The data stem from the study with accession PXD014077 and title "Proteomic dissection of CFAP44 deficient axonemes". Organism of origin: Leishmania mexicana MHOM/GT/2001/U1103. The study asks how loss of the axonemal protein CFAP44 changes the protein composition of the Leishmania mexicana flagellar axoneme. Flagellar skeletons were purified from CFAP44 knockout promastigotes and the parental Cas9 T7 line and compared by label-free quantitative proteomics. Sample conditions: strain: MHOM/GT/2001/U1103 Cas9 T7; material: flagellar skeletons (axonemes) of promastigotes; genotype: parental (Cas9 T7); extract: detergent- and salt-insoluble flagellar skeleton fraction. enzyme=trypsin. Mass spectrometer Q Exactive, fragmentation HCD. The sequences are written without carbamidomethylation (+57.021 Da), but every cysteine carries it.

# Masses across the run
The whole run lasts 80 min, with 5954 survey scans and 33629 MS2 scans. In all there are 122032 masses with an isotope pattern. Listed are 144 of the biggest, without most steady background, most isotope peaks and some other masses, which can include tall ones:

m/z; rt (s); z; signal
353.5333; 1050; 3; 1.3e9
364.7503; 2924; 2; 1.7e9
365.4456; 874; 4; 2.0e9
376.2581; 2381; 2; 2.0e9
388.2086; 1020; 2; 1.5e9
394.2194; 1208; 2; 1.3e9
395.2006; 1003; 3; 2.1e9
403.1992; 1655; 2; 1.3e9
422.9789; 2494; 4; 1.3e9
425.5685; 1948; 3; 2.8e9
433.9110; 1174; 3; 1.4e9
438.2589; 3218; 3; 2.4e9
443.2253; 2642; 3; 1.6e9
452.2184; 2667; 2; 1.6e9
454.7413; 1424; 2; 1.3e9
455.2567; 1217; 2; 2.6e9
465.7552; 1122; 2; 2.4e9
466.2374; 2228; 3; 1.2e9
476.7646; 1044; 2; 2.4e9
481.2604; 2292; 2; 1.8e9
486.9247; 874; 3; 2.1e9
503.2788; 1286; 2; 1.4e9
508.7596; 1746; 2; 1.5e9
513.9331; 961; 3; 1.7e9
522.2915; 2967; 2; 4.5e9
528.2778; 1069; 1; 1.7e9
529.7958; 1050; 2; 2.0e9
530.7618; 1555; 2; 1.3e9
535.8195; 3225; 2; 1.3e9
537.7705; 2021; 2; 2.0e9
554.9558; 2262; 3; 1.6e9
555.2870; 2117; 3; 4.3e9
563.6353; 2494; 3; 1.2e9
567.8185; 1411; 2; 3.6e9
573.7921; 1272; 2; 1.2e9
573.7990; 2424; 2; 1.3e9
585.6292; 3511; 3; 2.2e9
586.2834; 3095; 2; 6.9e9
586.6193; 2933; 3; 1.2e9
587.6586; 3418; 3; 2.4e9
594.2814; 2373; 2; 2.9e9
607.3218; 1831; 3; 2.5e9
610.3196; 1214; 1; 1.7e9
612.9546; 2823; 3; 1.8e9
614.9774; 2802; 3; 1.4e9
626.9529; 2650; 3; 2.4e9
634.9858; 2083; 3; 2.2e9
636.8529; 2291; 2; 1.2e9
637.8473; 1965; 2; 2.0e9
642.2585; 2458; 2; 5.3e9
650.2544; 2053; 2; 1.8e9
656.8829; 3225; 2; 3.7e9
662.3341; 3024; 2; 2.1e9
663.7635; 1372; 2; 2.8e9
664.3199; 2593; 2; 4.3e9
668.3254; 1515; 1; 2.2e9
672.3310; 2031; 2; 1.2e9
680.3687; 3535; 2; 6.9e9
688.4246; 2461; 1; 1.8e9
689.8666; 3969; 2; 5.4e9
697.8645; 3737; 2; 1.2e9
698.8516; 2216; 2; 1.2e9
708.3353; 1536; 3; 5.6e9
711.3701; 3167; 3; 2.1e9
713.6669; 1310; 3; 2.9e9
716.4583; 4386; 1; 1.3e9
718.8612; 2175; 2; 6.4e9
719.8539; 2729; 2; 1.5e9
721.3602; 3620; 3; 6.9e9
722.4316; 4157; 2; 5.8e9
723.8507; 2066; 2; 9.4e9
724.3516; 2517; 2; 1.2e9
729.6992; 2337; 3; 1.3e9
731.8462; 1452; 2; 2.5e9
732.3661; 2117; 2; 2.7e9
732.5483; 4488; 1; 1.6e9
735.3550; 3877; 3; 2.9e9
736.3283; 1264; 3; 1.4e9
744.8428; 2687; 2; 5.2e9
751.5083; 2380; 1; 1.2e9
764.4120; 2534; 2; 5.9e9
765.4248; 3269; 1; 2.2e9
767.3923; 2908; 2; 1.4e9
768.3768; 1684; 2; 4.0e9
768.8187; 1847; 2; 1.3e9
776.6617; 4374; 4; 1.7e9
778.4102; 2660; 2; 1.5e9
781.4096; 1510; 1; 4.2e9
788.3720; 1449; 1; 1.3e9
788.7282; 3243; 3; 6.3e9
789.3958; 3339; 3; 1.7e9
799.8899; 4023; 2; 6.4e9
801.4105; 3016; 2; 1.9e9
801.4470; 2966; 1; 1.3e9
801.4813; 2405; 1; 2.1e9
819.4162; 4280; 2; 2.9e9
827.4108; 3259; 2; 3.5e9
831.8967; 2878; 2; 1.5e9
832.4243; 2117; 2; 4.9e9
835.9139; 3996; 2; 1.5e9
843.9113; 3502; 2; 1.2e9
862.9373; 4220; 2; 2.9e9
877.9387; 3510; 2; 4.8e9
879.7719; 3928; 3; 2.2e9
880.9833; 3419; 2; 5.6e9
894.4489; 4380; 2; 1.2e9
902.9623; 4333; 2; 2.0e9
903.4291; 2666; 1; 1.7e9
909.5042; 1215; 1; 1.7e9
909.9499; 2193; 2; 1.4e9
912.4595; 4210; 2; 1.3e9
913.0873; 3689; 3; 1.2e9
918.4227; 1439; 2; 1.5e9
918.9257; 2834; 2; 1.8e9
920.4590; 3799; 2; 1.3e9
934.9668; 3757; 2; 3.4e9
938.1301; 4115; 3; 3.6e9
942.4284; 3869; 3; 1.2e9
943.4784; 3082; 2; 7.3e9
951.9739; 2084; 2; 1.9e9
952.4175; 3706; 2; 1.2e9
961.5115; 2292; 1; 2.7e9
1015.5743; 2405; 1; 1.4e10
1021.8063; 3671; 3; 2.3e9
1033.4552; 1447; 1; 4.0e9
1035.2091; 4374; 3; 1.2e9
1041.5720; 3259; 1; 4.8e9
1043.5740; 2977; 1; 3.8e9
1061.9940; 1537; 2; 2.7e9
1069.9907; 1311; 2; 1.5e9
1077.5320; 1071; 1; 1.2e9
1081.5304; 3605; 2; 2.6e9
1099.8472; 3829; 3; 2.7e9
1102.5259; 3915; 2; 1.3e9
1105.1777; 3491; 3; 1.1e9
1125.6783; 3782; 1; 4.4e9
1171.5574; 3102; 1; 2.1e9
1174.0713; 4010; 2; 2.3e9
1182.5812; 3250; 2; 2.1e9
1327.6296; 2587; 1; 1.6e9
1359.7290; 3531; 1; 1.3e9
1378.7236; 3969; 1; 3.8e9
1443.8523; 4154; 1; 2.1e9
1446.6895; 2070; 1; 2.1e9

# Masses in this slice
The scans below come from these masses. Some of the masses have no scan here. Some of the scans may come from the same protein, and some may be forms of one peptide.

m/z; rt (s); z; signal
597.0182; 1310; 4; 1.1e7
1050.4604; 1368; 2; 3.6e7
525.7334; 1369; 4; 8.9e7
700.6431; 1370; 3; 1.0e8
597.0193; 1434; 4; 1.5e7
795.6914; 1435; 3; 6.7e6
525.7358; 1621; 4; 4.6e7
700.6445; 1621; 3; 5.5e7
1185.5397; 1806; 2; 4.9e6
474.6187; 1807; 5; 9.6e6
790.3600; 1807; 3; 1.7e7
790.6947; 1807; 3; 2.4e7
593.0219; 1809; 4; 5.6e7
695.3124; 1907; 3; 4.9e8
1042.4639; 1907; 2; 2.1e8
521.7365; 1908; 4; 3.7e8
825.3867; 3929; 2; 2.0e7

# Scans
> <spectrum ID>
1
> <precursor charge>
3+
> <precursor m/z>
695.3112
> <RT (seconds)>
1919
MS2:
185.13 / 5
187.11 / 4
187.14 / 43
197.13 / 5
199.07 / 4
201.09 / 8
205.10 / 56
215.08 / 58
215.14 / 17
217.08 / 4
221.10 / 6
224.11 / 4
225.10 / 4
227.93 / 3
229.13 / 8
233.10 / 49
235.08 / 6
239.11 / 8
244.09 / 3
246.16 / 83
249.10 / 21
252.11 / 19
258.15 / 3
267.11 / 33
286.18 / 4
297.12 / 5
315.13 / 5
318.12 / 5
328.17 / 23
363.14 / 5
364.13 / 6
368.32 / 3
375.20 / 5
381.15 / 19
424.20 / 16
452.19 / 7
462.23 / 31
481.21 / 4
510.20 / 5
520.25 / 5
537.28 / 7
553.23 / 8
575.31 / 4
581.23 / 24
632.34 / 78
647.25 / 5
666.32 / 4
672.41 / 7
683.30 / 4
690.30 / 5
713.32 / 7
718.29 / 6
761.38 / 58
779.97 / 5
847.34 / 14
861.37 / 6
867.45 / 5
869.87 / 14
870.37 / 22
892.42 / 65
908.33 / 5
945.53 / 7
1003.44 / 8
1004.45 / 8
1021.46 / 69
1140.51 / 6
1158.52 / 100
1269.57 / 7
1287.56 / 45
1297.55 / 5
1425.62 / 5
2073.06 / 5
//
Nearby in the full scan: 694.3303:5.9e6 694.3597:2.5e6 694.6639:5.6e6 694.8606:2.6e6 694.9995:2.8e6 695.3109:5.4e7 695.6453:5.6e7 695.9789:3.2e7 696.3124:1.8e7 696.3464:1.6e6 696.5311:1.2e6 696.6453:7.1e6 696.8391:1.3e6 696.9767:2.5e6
First choice: MTIAENHEHEMEGLSEAR
Estimated confidence: 99%
Ion assignments:
ion	m/z
y2 +AR	246.16
y3 +E	375.20
y4 +S	462.23
y5 +L	575.31
y6 +G	632.34
y7 +E	761.38
y8 +M	892.42
y9 +E	1021.46
y10 +H	1158.52
y11 +E	1287.56
y15²⁺	869.87
b2 +MT	233.10
y2-NH3	229.13
y9-H2O	1003.44
y10-H2O	1140.51
y15-NH3²⁺	861.37
b2-H2O	215.08
b3-H2O	328.17
b12-NH3²⁺	718.29
a2	205.10
int(IA)	185.13
int(TI-CO)	187.14
int(TI-H2O)	197.13
int(SE-H2O)	199.07
int(AE)	201.09
int(TI)	215.14
int(SE)	217.08
int(NH-CO)	224.11
int(HE-CO)	239.11
int(EN)	244.09
int(HE-H2O)	249.10
int(NH)	252.11
int(GLS)	258.15
int(HE)	267.11
int(TIA)	286.18
int(AEN-H2O)	297.12
int(AEN)	315.13
int(ENH)	381.15
int(AENH)	452.19
int(ENHE)	510.20
y15²⁺ 13C	870.37
y9-H2O 13C	1004.45

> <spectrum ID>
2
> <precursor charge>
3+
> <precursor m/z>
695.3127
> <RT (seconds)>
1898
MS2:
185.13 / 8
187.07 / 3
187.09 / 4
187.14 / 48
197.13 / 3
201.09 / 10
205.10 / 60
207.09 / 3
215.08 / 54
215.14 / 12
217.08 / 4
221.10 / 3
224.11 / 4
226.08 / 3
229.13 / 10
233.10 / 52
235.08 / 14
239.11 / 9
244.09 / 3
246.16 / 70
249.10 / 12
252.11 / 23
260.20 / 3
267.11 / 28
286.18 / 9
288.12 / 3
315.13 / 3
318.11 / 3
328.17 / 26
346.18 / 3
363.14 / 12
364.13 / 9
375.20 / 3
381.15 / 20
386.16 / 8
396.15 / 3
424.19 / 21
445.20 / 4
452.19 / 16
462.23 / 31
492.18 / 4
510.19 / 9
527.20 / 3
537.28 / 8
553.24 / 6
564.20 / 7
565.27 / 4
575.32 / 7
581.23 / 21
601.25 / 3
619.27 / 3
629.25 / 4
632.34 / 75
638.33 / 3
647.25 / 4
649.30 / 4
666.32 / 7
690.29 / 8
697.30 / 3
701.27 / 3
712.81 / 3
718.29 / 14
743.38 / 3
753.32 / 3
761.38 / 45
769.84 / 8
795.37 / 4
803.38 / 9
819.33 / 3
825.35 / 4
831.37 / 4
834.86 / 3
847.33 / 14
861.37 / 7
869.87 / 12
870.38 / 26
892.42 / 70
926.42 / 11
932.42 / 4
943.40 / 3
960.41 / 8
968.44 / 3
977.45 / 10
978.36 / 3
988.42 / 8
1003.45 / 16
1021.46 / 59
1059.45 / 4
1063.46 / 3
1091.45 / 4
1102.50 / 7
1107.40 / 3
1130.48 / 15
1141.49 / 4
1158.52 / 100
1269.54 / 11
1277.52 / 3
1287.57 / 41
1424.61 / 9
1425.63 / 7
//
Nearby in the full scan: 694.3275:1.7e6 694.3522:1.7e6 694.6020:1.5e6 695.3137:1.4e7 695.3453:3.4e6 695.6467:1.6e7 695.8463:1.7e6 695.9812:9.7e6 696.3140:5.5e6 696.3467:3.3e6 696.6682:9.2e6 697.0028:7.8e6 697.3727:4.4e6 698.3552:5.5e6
Same precursor as scan 1 and at about the same time. Recurring here: scan 1's y5, y6, y7, y8, y9, y10, y11 and y15²⁺.
First choice: MTIAENHEHEMEGLSEAR
Estimated confidence: 99%
Ion assignments:
ion	m/z
y2 +AR	246.16
y3 +E	375.20
y4 +S	462.23
y5 +L	575.32
y6 +G	632.34
y7 +E	761.38
y8 +M	892.42
y9 +E	1021.46
y10 +H	1158.52
y11 +E	1287.57
y12 +H	1424.61
y12²⁺	712.81
y13²⁺ +N	769.84
y15²⁺ +AE	869.87
b2 +MT	233.10
b3 +I	346.18
b8	926.42
b9 +H	1063.46
y2-NH3	229.13
y4-NH3	445.20
y7-H2O	743.38
y9-H2O	1003.45
y10-NH3	1141.49
y11-H2O	1269.54
y14-H2O²⁺	825.35
y15-NH3²⁺	861.37
b2-H2O	215.08
b3-H2O	328.17
b12-NH3²⁺	718.29
a2	205.10
int(IA)	185.13
int(EG)	187.07
int(TI-CO)	187.14
int(TI-H2O)	197.13
int(AE)	201.09
int(TI)	215.14
int(SE)	217.08
int(NH-CO)	224.11
int(EN-H2O)	226.08
int(HE-CO)	239.11
int(EN)	244.09
int(HE-H2O)	249.10
int(NH)	252.11
int(HE)	267.11
int(TIA)	286.18
int(SEA)	288.12
int(AEN)	315.13
int(MEG)	318.11
int(ENH-H2O)	363.14
int(ENH)	381.15
int(EHE)	396.15
int(AENH)	452.19
int(ENHE)	510.19

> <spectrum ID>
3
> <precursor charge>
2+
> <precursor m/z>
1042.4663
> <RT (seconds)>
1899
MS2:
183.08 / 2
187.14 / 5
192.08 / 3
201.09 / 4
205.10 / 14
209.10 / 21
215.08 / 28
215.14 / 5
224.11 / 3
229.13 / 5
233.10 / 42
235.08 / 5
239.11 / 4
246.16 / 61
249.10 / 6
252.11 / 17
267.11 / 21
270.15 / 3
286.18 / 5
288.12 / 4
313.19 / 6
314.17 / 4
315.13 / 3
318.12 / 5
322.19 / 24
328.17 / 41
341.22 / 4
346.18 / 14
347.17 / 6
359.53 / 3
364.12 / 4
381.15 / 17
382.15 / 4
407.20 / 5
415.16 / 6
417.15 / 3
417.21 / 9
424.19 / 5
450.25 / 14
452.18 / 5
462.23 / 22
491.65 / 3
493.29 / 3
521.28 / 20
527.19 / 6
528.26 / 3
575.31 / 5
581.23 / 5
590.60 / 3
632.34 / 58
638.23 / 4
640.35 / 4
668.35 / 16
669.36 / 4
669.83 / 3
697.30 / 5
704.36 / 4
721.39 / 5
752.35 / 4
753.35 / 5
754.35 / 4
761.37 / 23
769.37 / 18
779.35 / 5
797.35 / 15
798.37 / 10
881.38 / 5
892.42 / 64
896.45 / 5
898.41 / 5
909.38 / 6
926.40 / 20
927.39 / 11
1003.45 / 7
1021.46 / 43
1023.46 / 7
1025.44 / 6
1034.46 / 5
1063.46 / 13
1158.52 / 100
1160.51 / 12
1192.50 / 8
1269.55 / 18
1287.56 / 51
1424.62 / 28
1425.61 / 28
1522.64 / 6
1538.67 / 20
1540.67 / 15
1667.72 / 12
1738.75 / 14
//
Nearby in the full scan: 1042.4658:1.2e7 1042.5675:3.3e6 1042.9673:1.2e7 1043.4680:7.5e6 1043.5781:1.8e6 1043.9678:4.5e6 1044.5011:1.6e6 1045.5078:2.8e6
The same neutral mass as scan 2, at another charge and at about the same time. Shared peaks include that scan's y5, y6, y7, y8, y9, y10, y11 and y12.
First choice: MTIAENHEHEMEGLSEAR
Estimated confidence: 99%
Ion assignments:
ion	m/z
y2 +AR	246.16
y4 +SE	462.23
y5 +L	575.31
y6 +G	632.34
y7 +E	761.37
y8 +M	892.42
y9 +E	1021.46
y10 +H	1158.52
y11 +E	1287.56
y12 +H	1424.62
y13 +N	1538.67
y14 +E	1667.72
y15 +A	1738.75
b2 +MT	233.10
b3 +I	346.18
b4 +A	417.21
b7 +ENH	797.35
b8 +E	926.40
b9 +H	1063.46
b10 +E	1192.50
y2-NH3	229.13
y9-H2O	1003.45
y11-H2O	1269.55
b2-H2O	215.08
b3-H2O	328.17
b7-H2O	779.35
b8-NH3	909.38
a2	205.10
a7	769.37
a8	898.41
int(AE-H2O)	183.08
int(TI-CO)	187.14
int(AE)	201.09
int(TI)	215.14
int(HE-CO)	239.11
int(HE-H2O)	249.10
int(NH)	252.11
int(HE)	267.11
int(TIA)	286.18
int(SEA)	288.12
int(IAE)	314.17
int(AEN)	315.13
int(ENH)	381.15
int(AENH)	452.18
int(EHEM)	527.19

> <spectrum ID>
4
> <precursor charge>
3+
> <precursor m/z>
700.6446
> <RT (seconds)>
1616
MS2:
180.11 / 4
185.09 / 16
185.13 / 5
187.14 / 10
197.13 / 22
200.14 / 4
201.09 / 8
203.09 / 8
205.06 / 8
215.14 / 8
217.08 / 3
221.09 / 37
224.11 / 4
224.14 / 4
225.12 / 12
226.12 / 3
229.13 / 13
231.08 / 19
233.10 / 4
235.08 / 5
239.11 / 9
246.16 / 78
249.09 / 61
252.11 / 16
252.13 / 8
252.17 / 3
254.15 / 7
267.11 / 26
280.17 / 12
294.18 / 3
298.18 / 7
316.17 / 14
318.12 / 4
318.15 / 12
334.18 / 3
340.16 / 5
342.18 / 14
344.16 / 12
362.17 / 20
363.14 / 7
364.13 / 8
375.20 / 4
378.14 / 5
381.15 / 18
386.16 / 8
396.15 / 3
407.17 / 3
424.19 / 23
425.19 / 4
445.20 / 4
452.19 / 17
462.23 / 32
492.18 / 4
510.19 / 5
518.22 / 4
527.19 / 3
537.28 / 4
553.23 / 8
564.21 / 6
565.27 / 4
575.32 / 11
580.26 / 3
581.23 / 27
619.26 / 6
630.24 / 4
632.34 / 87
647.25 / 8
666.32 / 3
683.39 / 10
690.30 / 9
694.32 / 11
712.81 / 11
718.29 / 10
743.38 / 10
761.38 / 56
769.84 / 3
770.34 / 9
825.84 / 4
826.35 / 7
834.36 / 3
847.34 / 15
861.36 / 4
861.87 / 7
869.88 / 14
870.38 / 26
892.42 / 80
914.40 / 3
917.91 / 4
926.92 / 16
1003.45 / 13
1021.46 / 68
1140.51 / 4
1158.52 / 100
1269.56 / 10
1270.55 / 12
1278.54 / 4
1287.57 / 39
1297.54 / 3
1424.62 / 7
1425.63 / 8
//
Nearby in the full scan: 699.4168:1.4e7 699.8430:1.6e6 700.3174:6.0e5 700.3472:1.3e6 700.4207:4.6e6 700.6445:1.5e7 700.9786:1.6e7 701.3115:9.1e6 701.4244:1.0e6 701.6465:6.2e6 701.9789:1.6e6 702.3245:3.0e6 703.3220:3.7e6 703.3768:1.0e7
Against scan 3, the neutral mass is about 15.99 Da heavier. Shared peaks include that scan's y5, y6, y7, y8, y9, y10, y11 and y12. Moved by the same mass: that scan's b2 to 249.09, b3 to 362.17.
First choice: M(ox)TIAENHEHEMEGLSEAR
Estimated confidence: 99%
Ion assignments:
ion	m/z
y2 +AR	246.16
y3 +E	375.20
y4 +S	462.23
y5 +L	575.32
y6 +G	632.34
y7 +E	761.38
y8 +M	892.42
y9 +E	1021.46
y10 +H	1158.52
y11 +E	1287.57
y12 +H	1424.62
y12²⁺	712.81
y13²⁺ +N	769.84
y14²⁺ +E	834.36
y15²⁺ +A	869.88
b2 +M(ox)T	249.09
b3 +I	362.17
y2-NH3	229.13
y4-NH3	445.20
y7-H2O	743.38
y9-H2O	1003.45
y10-H2O	1140.51
y11-H2O	1269.56
y11-NH3	1270.55
y14-NH3²⁺	825.84
y15-NH3²⁺	861.36
y16-NH3²⁺	917.91
b2-CH4SO	185.09
b2-H2O	231.08
b3-CH4SO	298.18
b3-H2O	344.16
a2	221.09
a3	334.18
int(IA)	185.13
int(TI-CO)	187.14
int(TI-H2O)	197.13
int(AE)	201.09
int(TI)	215.14
int(SE)	217.08
int(NH-CO)	224.11
int(HE-CO)	239.11
int(NH)	252.11
int(HE)	267.11
int(ENH-H2O)	363.14
int(EHE-H2O)	378.14
int(ENH)	381.15
int(EHE)	396.15
int(AENH)	452.19
int(ENHE)	510.19
int(EHEM)	527.19
y15-NH3²⁺ 13C	861.87
y15²⁺ 13C	870.38
y12 13C	1425.63

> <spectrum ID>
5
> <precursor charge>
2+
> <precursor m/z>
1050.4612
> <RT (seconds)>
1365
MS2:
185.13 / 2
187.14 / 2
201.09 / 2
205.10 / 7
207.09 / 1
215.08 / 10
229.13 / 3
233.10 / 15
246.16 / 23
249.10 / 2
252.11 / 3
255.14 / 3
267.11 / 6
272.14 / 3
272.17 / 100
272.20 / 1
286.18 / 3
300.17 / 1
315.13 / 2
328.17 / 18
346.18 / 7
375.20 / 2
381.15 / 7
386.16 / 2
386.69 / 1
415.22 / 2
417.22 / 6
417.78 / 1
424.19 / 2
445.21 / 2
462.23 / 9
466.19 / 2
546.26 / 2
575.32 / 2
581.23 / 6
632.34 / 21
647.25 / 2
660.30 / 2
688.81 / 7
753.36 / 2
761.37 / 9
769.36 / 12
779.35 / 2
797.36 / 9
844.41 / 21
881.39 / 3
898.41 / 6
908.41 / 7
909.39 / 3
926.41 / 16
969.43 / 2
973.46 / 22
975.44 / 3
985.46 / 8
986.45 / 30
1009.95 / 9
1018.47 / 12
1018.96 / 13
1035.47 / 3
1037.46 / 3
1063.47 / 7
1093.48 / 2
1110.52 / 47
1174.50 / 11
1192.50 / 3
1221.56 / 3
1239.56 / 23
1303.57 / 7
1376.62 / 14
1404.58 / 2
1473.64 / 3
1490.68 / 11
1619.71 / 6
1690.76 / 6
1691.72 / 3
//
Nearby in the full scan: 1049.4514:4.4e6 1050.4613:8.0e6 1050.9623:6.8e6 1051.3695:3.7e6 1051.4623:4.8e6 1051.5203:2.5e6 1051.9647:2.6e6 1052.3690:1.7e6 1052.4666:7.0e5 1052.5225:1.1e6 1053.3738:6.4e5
The same neutral mass as scan 4, in a different charge state, but 4 min earlier. A modification may sit on another residue here, which would move the fragments between the two sites. Shared peaks include that scan's y2, y3, y4, y5, y6 and y7.
First choice: MTIAENHEHEM(ox)EGLSEAR
Estimated confidence: 99%
Ion assignments:
ion	m/z
y2 +AR	246.16
y3 +E	375.20
y4 +S	462.23
y5 +L	575.32
y6 +G	632.34
y7 +E	761.37
y8 +M(ox)	908.41
y9 +E	1037.46
y10 +H	1174.50
y11 +E	1303.57
b2 +MT	233.10
b3 +I	346.18
b4 +A	417.22
b5 +E	546.26
b6 +N	660.30
b7 +H	797.36
b8 +E	926.41
b9 +H	1063.47
b10 +E	1192.50
y2-NH3	229.13
y4-NH3	445.21
y8-CH4SO	844.41
y9-CH4SO	973.46
y10-CH4SO	1110.52
y11-CH4SO	1239.56
y12-CH4SO	1376.62
y14-CH4SO	1619.71
b2-H2O	215.08
b3-H2O	328.17
b7-H2O	779.35
b8-NH3	909.39
b12-CH4SO	1404.58
a2	205.10
a7	769.36
a8	898.41
a9	1035.47
int(TIA)	286.18
int(AEN)	315.13
int(ENH)	381.15
int(TIAE)	415.22

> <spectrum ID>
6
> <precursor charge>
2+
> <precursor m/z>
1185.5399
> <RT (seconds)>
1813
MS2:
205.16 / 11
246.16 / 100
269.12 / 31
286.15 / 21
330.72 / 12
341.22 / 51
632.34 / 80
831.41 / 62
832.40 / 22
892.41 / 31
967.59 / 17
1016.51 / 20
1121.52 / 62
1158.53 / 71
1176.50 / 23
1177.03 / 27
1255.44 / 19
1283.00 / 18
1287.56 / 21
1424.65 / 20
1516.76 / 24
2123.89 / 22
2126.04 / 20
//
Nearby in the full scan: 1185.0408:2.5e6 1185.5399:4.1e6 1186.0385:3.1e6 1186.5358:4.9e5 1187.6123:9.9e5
First choice: ERMTIAENHEHEMEGLSEAR as its M+1 isotope
Estimated confidence: 90%
Ion assignments:
ion	m/z
y2 +AR	246.16
y6	632.34
y8 +ME	892.41
y10 +HE	1158.53
y11 +E	1287.56
y12 +H	1424.65
b2 +ER	286.15
b7	831.41
b18	2123.89
b2-NH3	269.12
prec-NH3²⁺	1176.50

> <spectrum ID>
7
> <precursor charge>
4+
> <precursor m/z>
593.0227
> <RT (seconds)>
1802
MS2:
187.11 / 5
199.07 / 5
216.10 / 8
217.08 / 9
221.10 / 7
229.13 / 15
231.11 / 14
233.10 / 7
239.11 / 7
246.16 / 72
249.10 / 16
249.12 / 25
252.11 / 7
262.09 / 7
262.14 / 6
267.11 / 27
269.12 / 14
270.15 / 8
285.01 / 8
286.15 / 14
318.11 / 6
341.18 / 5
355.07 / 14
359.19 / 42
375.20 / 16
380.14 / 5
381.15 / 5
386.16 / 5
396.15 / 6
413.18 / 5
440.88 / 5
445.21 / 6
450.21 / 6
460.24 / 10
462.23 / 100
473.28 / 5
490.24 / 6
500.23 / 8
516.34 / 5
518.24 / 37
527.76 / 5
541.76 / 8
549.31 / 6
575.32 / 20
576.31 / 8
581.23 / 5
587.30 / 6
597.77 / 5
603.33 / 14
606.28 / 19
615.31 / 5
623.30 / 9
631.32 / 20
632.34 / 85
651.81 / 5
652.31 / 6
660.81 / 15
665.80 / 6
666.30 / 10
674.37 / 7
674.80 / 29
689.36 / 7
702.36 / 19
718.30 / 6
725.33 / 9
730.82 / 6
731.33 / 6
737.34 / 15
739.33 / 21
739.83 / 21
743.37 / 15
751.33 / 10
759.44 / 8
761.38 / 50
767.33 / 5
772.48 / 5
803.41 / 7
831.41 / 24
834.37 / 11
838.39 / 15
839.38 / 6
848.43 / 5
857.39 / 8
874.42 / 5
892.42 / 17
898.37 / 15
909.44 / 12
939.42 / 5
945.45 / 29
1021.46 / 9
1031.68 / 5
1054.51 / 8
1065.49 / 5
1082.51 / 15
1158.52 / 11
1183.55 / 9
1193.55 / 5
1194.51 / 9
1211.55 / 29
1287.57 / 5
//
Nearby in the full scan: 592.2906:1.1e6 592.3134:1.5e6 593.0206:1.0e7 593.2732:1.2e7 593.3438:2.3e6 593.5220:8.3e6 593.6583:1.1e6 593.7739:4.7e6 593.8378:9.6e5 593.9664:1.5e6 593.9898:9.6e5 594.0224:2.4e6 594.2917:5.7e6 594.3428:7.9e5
Compared with scan 3, this peptide measures about 285.14 Da heavier. The peaks in common include scan 3's y4, y5, y6, y7, y8, y9, y10 and y11. Shifted by that mass: that scan's b2 to 518.24 (b4 here), b3 to 631.32 (b5 here), b4 to 702.36 (b6 here), b7 to 1082.51 (b9 here), b8 to 1211.55 (b10 here).
First choice: ERMTIAENHEHEMEGLSEAR
Estimated confidence: 98%
Ion assignments:
ion	m/z
y2 +AR	246.16
y3 +E	375.20
y4 +S	462.23
y5 +L	575.32
y6 +G	632.34
y7 +E	761.38
y8 +M	892.42
y9 +E	1021.46
y10 +H	1158.52
y11 +E	1287.57
y14²⁺ +ENH	834.37
b2 +ER	286.15
b4 +MT	518.24
b5 +I	631.32
b6 +A	702.36
b7 +E	831.41
b8 +N	945.45
b9 +H	1082.51
b9²⁺	541.76
b10 +E	1211.55
b10²⁺	606.28
b11²⁺ +H	674.80
b11³⁺	450.21
b12²⁺ +E	739.33
y2-NH3	229.13
y4-NH3	445.21
y6-NH3	615.31
y7-H2O	743.37
b2-NH3	269.12
b4-H2O	500.23
b10-NH3	1194.51
b10-NH3²⁺	597.77
b11-H2O²⁺	665.80
b11-NH3²⁺	666.30
a4	490.24
a5	603.33
a6	674.37
a7	803.41
a9	1054.51
a10	1183.55
int(SE-H2O)	199.07
int(SE)	217.08
int(MT)	233.10
int(HE-CO)	239.11
int(HE-H2O)	249.10
int(NH)	252.11
int(HE)	267.11
int(MEG)	318.11
int(ENH)	381.15
int(EHE)	396.15
b12²⁺ 13C	739.83

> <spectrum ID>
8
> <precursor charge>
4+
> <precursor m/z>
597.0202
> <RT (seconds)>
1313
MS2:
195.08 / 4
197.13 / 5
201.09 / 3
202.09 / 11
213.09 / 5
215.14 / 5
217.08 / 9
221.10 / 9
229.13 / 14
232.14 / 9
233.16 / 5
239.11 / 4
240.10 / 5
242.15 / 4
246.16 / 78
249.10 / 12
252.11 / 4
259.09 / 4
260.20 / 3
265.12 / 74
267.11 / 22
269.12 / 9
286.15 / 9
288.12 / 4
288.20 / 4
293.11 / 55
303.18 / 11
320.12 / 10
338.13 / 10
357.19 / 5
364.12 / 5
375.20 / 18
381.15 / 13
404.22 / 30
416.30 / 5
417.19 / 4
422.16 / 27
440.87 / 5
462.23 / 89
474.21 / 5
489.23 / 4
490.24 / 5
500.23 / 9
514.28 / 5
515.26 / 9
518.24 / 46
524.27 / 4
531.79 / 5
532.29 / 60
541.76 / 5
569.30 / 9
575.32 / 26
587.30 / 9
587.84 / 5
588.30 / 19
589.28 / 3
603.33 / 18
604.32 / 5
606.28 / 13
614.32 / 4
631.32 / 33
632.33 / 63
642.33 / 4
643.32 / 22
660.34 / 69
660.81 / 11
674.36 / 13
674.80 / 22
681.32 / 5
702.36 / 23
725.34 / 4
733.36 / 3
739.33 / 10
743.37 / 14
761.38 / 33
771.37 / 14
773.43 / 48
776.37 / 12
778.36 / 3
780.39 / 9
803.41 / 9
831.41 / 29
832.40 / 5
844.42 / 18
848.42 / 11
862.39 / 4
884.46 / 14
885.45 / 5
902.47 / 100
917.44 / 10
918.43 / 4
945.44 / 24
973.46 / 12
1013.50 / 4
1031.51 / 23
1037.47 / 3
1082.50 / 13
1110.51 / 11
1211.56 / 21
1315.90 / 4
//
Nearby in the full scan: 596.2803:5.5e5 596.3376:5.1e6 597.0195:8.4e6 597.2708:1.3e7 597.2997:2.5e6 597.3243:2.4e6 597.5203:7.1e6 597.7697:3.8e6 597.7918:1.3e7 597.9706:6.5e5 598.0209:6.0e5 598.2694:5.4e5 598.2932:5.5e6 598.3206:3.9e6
Compared with scan 7, the neutral mass is about 15.99 Da heavier. The peaks in common include that scan's b11²⁺, b12²⁺, y2, y3, y4, y5, y6 and y7. Shifted by that mass: that scan's y9 to 1037.47.
First choice: ERMTIAENHEHEM(ox)EGLSEAR
Estimated confidence: 99%
Ion assignments:
ion	m/z
y2 +AR	246.16
y3 +E	375.20
y4 +S	462.23
y5 +L	575.32
y6 +G	632.33
y7 +E	761.38
y9 +EM(ox)	1037.47
b2 +ER	286.15
b3 +M	417.19
b4 +T	518.24
b5 +I	631.32
b6 +A	702.36
b7 +E	831.41
b8 +N	945.44
b9 +H	1082.50
b9²⁺	541.76
b10 +E	1211.56
b10²⁺	606.28
b11²⁺ +H	674.80
b12²⁺ +E	739.33
y2-NH3	229.13
y3-H2O	357.19
y6-H2O	614.32
y7-H2O	743.37
y8-CH4SO	844.42
y9-CH4SO	973.46
b2-NH3	269.12
b4-H2O	500.23
a4	490.24
a5	603.33
a6	674.36
a7	803.41
int(SEA)	288.12
Likely co-fragmented peptide: YEELQQTAGR, charge 2, m/z 597.79; its peaks: y2 232.14, b2 293.11, y3 303.18, y4 404.22, b3 422.16, y5 532.29, y6 660.34, y7 773.43, y8 902.47, y9 1031.51

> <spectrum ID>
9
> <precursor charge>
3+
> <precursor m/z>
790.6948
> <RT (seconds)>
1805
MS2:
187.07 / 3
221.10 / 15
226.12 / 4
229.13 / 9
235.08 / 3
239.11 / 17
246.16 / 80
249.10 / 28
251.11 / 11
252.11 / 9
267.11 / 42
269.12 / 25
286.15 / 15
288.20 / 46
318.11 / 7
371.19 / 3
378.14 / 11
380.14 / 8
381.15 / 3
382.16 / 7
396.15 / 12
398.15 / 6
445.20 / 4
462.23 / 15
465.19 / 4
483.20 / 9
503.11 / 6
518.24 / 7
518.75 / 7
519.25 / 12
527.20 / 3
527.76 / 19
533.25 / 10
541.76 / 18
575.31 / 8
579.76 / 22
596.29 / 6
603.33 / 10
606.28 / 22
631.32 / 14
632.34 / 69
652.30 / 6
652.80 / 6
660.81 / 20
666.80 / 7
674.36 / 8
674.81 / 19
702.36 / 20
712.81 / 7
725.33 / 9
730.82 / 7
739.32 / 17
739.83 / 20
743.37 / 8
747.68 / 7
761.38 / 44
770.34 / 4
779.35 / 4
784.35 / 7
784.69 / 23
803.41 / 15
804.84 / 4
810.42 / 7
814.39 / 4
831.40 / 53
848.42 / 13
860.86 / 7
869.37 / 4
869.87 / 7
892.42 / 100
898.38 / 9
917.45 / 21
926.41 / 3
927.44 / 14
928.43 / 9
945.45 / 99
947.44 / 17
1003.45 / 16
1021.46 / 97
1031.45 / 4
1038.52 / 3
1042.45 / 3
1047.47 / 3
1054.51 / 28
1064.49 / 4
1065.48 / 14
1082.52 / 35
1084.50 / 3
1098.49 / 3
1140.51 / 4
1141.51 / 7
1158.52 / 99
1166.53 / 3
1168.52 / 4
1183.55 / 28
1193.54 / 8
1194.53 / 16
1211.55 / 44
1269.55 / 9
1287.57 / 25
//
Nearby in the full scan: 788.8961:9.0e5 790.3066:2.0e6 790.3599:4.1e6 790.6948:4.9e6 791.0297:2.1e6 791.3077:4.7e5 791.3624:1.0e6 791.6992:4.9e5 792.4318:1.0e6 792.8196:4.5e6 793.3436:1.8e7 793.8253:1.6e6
First choice: ERMTIAENHEHEMEGLSEAR as its M+1 isotope
Estimated confidence: 99%
Ion assignments:
ion	m/z
y2 +AR	246.16
y4 +SE	462.23
y5 +L	575.31
y6 +G	632.34
y7 +E	761.38
y8 +M	892.42
y9 +E	1021.46
y10 +H	1158.52
y10²⁺	579.76
y11 +E	1287.57
y12²⁺ +H	712.81
y15²⁺ +AEN	869.87
y16²⁺ +I	926.41
y18²⁺ +MT	1042.45
b2 +ER	286.15
b4 +MT	518.24
b5 +I	631.32
b6 +A	702.36
b7 +E	831.40
b8 +N	945.45
b9 +H	1082.52
b9²⁺	541.76
b10 +E	1211.55
b10²⁺	606.28
b11²⁺ +H	674.81
b12²⁺ +E	739.32
b13²⁺ +M	804.84
b14²⁺ +E	869.37
y2-NH3	229.13
y4-NH3	445.20
y7-H2O	743.37
y9-H2O	1003.45
y10-H2O	1140.51
y11-H2O	1269.55
b2-NH3	269.12
b4-NH3²⁺	251.11
b8-H2O	927.44
b8-NH3	928.43
b9-H2O	1064.49
b9-NH3	1065.48
b9-NH3²⁺	533.25
b10-H2O	1193.54
b10-NH3	1194.53
b12-NH3²⁺	730.82
b14-NH3²⁺	860.86
a5	603.33
a6	674.36
a7	803.41
a8	917.45
a9	1054.51
a10	1183.55
prec-H2O³⁺	784.35
prec-NH3³⁺	784.69
int(EG)	187.07
int(HE-CO)	239.11
int(HE-H2O)	249.10
int(NH)	252.11
int(HE)	267.11
int(MEG)	318.11
int(EHE-H2O)	378.14
int(ENH)	381.15
int(EHE)	396.15
int(EHEM)	527.20
b12²⁺ 13C	739.83
y10-H2O 13C	1141.51

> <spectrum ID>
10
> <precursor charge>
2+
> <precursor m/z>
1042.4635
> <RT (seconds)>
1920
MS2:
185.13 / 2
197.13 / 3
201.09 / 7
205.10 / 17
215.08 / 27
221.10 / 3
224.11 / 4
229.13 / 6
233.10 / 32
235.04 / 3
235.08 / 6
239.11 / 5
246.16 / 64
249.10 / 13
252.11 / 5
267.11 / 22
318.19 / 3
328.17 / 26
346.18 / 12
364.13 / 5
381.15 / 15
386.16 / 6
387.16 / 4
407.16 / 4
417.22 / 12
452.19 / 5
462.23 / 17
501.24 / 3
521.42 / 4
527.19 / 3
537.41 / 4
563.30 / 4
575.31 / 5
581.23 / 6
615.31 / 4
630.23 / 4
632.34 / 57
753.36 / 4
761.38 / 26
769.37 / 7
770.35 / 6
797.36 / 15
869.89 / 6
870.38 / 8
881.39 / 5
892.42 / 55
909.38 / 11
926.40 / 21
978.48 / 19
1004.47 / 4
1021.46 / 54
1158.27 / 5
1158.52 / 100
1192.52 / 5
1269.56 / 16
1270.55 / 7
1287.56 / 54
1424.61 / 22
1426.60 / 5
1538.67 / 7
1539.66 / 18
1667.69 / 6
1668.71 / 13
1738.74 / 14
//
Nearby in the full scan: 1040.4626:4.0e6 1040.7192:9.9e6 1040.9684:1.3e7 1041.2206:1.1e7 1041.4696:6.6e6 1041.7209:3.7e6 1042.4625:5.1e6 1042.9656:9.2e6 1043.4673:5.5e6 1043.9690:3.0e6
Same neutral mass as scan 1, in a different charge state and at about the same time. The peaks in common include scan 1's y4, y5, y6, y7, y8, y9, y10 and y11.
First choice: MTIAENHEHEMEGLSEAR
Estimated confidence: 99%
Ion assignments:
ion	m/z
y2 +AR	246.16
y4 +SE	462.23
y5 +L	575.31
y6 +G	632.34
y7 +E	761.38
y8 +M	892.42
y9 +E	1021.46
y10 +H	1158.52
y11 +E	1287.56
y12 +H	1424.61
y13 +N	1538.67
y14 +E	1667.69
y15 +A	1738.74
b2 +MT	233.10
b3 +I	346.18
b4 +A	417.22
b7 +ENH	797.36
b8 +E	926.40
y2-NH3	229.13
y6-NH3	615.31
y11-H2O	1269.56
y11-NH3	1270.55
b2-H2O	215.08
b3-H2O	328.17
b8-NH3	909.38
a2	205.10
a3	318.19
a7	769.37
int(IA)	185.13
int(AE)	201.09
int(NH-CO)	224.11
int(HE-CO)	239.11
int(HE-H2O)	249.10
int(NH)	252.11
int(HE)	267.11
int(ENH)	381.15
int(AENH)	452.19
int(EHEM)	527.19

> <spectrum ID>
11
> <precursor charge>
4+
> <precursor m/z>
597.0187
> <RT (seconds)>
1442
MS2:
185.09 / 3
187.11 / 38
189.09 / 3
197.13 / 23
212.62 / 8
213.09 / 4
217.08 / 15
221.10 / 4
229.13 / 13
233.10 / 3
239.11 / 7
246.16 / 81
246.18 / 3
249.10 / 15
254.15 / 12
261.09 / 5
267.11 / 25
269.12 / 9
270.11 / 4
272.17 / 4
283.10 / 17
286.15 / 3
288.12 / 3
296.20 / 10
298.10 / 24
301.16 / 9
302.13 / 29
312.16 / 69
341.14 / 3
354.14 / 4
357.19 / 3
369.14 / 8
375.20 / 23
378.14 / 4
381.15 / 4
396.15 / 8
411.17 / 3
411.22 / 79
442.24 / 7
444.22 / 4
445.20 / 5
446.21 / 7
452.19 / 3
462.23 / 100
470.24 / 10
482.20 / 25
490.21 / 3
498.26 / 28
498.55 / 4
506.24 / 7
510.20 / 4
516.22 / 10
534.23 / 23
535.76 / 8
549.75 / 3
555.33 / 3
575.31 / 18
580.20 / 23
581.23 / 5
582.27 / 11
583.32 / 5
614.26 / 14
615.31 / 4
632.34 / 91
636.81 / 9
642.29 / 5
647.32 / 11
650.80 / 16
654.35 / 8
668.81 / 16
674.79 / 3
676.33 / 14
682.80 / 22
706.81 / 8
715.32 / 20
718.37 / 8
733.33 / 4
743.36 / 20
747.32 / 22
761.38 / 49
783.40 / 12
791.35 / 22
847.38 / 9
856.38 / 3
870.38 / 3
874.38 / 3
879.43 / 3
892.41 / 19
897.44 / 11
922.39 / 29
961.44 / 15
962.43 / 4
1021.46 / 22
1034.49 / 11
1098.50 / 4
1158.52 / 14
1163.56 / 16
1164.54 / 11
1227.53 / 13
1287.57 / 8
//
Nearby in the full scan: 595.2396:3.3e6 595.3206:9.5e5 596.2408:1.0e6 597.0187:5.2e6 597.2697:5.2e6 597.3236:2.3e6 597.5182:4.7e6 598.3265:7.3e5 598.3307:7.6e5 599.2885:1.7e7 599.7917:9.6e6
The same precursor as scan 8, but 2 min later. A modification may sit on another residue here, which would move the fragments between the two sites. Recurring here: that scan's b2, y2, y3, y4, y5, y6 and y7.
First choice: ERM(ox)TIAENHEHEMEGLSEAR
Estimated confidence: 99%
Ion assignments:
ion	m/z
y2 +AR	246.16
y3 +E	375.20
y4 +S	462.23
y5 +L	575.31
y6 +G	632.34
y7 +E	761.38
y8 +M	892.41
y9 +E	1021.46
y10 +H	1158.52
y11 +E	1287.57
b2 +ER	286.15
b4 +M(ox)T	534.23
b5 +I	647.32
b8 +AEN	961.44
b9 +H	1098.50
b9²⁺	549.75
b10 +E	1227.53
b11²⁺ +H	682.80
b12²⁺ +E	747.32
b12³⁺	498.55
b16²⁺	962.43
y2-NH3	229.13
y3-H2O	357.19
y4-H2O	444.22
y4-NH3	445.20
y6-NH3	615.31
y7-H2O	743.36
b2-NH3	269.12
b4-CH4SO	470.24
b4-H2O	516.22
b5-CH4SO	583.32
b6-CH4SO	654.35
b7-CH4SO	783.40
b8-CH4SO	897.44
b9-CH4SO	1034.49
a4	506.24
int(SE-CO)	189.09
int(SE)	217.08
int(EM-CO)	233.10
int(HE-CO)	239.11
int(HE-H2O)	249.10
int(EM)	261.09
int(HE)	267.11
int(SEA-H2O)	270.11
int(SEA)	288.12
int(EHE-H2O)	378.14
int(ENH)	381.15
int(EHE)	396.15
int(AENH)	452.19
int(ENHE)	510.20

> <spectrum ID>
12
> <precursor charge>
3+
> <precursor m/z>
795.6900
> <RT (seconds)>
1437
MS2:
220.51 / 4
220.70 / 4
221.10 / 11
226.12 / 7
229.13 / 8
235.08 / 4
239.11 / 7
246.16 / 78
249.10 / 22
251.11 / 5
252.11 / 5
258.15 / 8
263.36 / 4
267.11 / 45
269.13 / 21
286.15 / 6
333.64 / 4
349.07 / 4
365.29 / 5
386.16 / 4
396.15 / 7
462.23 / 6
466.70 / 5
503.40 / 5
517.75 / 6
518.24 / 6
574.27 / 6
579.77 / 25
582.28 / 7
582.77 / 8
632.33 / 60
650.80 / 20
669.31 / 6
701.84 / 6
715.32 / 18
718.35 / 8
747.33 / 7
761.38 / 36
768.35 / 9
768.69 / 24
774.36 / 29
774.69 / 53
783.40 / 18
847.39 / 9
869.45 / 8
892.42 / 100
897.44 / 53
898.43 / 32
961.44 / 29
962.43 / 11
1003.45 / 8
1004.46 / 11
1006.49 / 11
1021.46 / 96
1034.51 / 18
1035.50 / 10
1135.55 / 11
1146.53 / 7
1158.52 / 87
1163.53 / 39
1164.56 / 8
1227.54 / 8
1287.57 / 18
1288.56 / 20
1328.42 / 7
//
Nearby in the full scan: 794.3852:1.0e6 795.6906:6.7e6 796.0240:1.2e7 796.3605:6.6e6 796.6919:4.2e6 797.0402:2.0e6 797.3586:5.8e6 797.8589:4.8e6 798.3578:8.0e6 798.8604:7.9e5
The same neutral mass as scan 11, at another charge and at about the same time. Recurring here: scan 11's y2, y4, y6, y7, y8, y9, y10 and y11.
First choice: ERM(ox)TIAENHEHEMEGLSEAR
Estimated confidence: 99%
Ion assignments:
ion	m/z
y2 +AR	246.16
y4 +SE	462.23
y6 +GL	632.33
y7 +E	761.38
y8 +M	892.42
y9 +E	1021.46
y10 +H	1158.52
y10²⁺	579.77
y11 +E	1287.57
b2 +ER	286.15
b6	718.35
b7 +E	847.39
b8 +N	961.44
b10 +HE	1227.54
b12²⁺ +HE	747.33
b16²⁺	962.43
y2-NH3	229.13
y9-H2O	1003.45
b2-NH3	269.13
b7-CH4SO	783.40
b8-CH4SO	897.44
a2	258.15
prec-CH4SO³⁺	774.36
int(HE-CO)	239.11
int(HE-H2O)	249.10
int(NH)	252.11
int(HE)	267.11
int(EHE)	396.15
prec-CH4SO³⁺ 13C	774.69
y11 13C	1288.56

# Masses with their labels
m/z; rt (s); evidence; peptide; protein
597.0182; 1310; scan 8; ERMTIAENHEHEM(ox)EGLSEAR; Uncharacterized protein (E9AVQ7)
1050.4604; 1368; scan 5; MTIAENHEHEM(ox)EGLSEAR; Uncharacterized protein (E9AVQ7)
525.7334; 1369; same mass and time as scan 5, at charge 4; MTIAENHEHEM(ox)EGLSEAR; Uncharacterized protein (E9AVQ7)
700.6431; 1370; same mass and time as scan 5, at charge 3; MTIAENHEHEM(ox)EGLSEAR; Uncharacterized protein (E9AVQ7)
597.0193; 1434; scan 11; ERM(ox)TIAENHEHEMEGLSEAR; Uncharacterized protein (E9AVQ7)
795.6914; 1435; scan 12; ERM(ox)TIAENHEHEMEGLSEAR; Uncharacterized protein (E9AVQ7)
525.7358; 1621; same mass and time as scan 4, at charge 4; M(ox)TIAENHEHEMEGLSEAR; Uncharacterized protein (E9AVQ7)
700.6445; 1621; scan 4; M(ox)TIAENHEHEMEGLSEAR; Uncharacterized protein (E9AVQ7)
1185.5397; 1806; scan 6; ERMTIAENHEHEMEGLSEAR as its M+1 isotope; Uncharacterized protein (E9AVQ7)
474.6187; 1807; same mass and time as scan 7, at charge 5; ERMTIAENHEHEMEGLSEAR; Uncharacterized protein (E9AVQ7)
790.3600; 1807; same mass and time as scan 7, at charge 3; ERMTIAENHEHEMEGLSEAR; Uncharacterized protein (E9AVQ7)
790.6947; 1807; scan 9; ERMTIAENHEHEMEGLSEAR as its M+1 isotope; Uncharacterized protein (E9AVQ7)
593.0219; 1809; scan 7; ERMTIAENHEHEMEGLSEAR; Uncharacterized protein (E9AVQ7)
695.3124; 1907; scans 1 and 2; MTIAENHEHEMEGLSEAR; Uncharacterized protein (E9AVQ7)
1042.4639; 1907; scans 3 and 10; MTIAENHEHEMEGLSEAR; Uncharacterized protein (E9AVQ7)
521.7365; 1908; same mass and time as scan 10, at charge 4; MTIAENHEHEMEGLSEAR; Uncharacterized protein (E9AVQ7)
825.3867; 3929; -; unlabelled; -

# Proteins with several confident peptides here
- Scans 1, 2, 3, 4, 5, 6, 7, 8, 9, 10, 11 and 12: 2 peptides of Uncharacterized protein (LMXM_22_0730, E9AVQ7). These scans cover residues 261-280 of its 416 residues.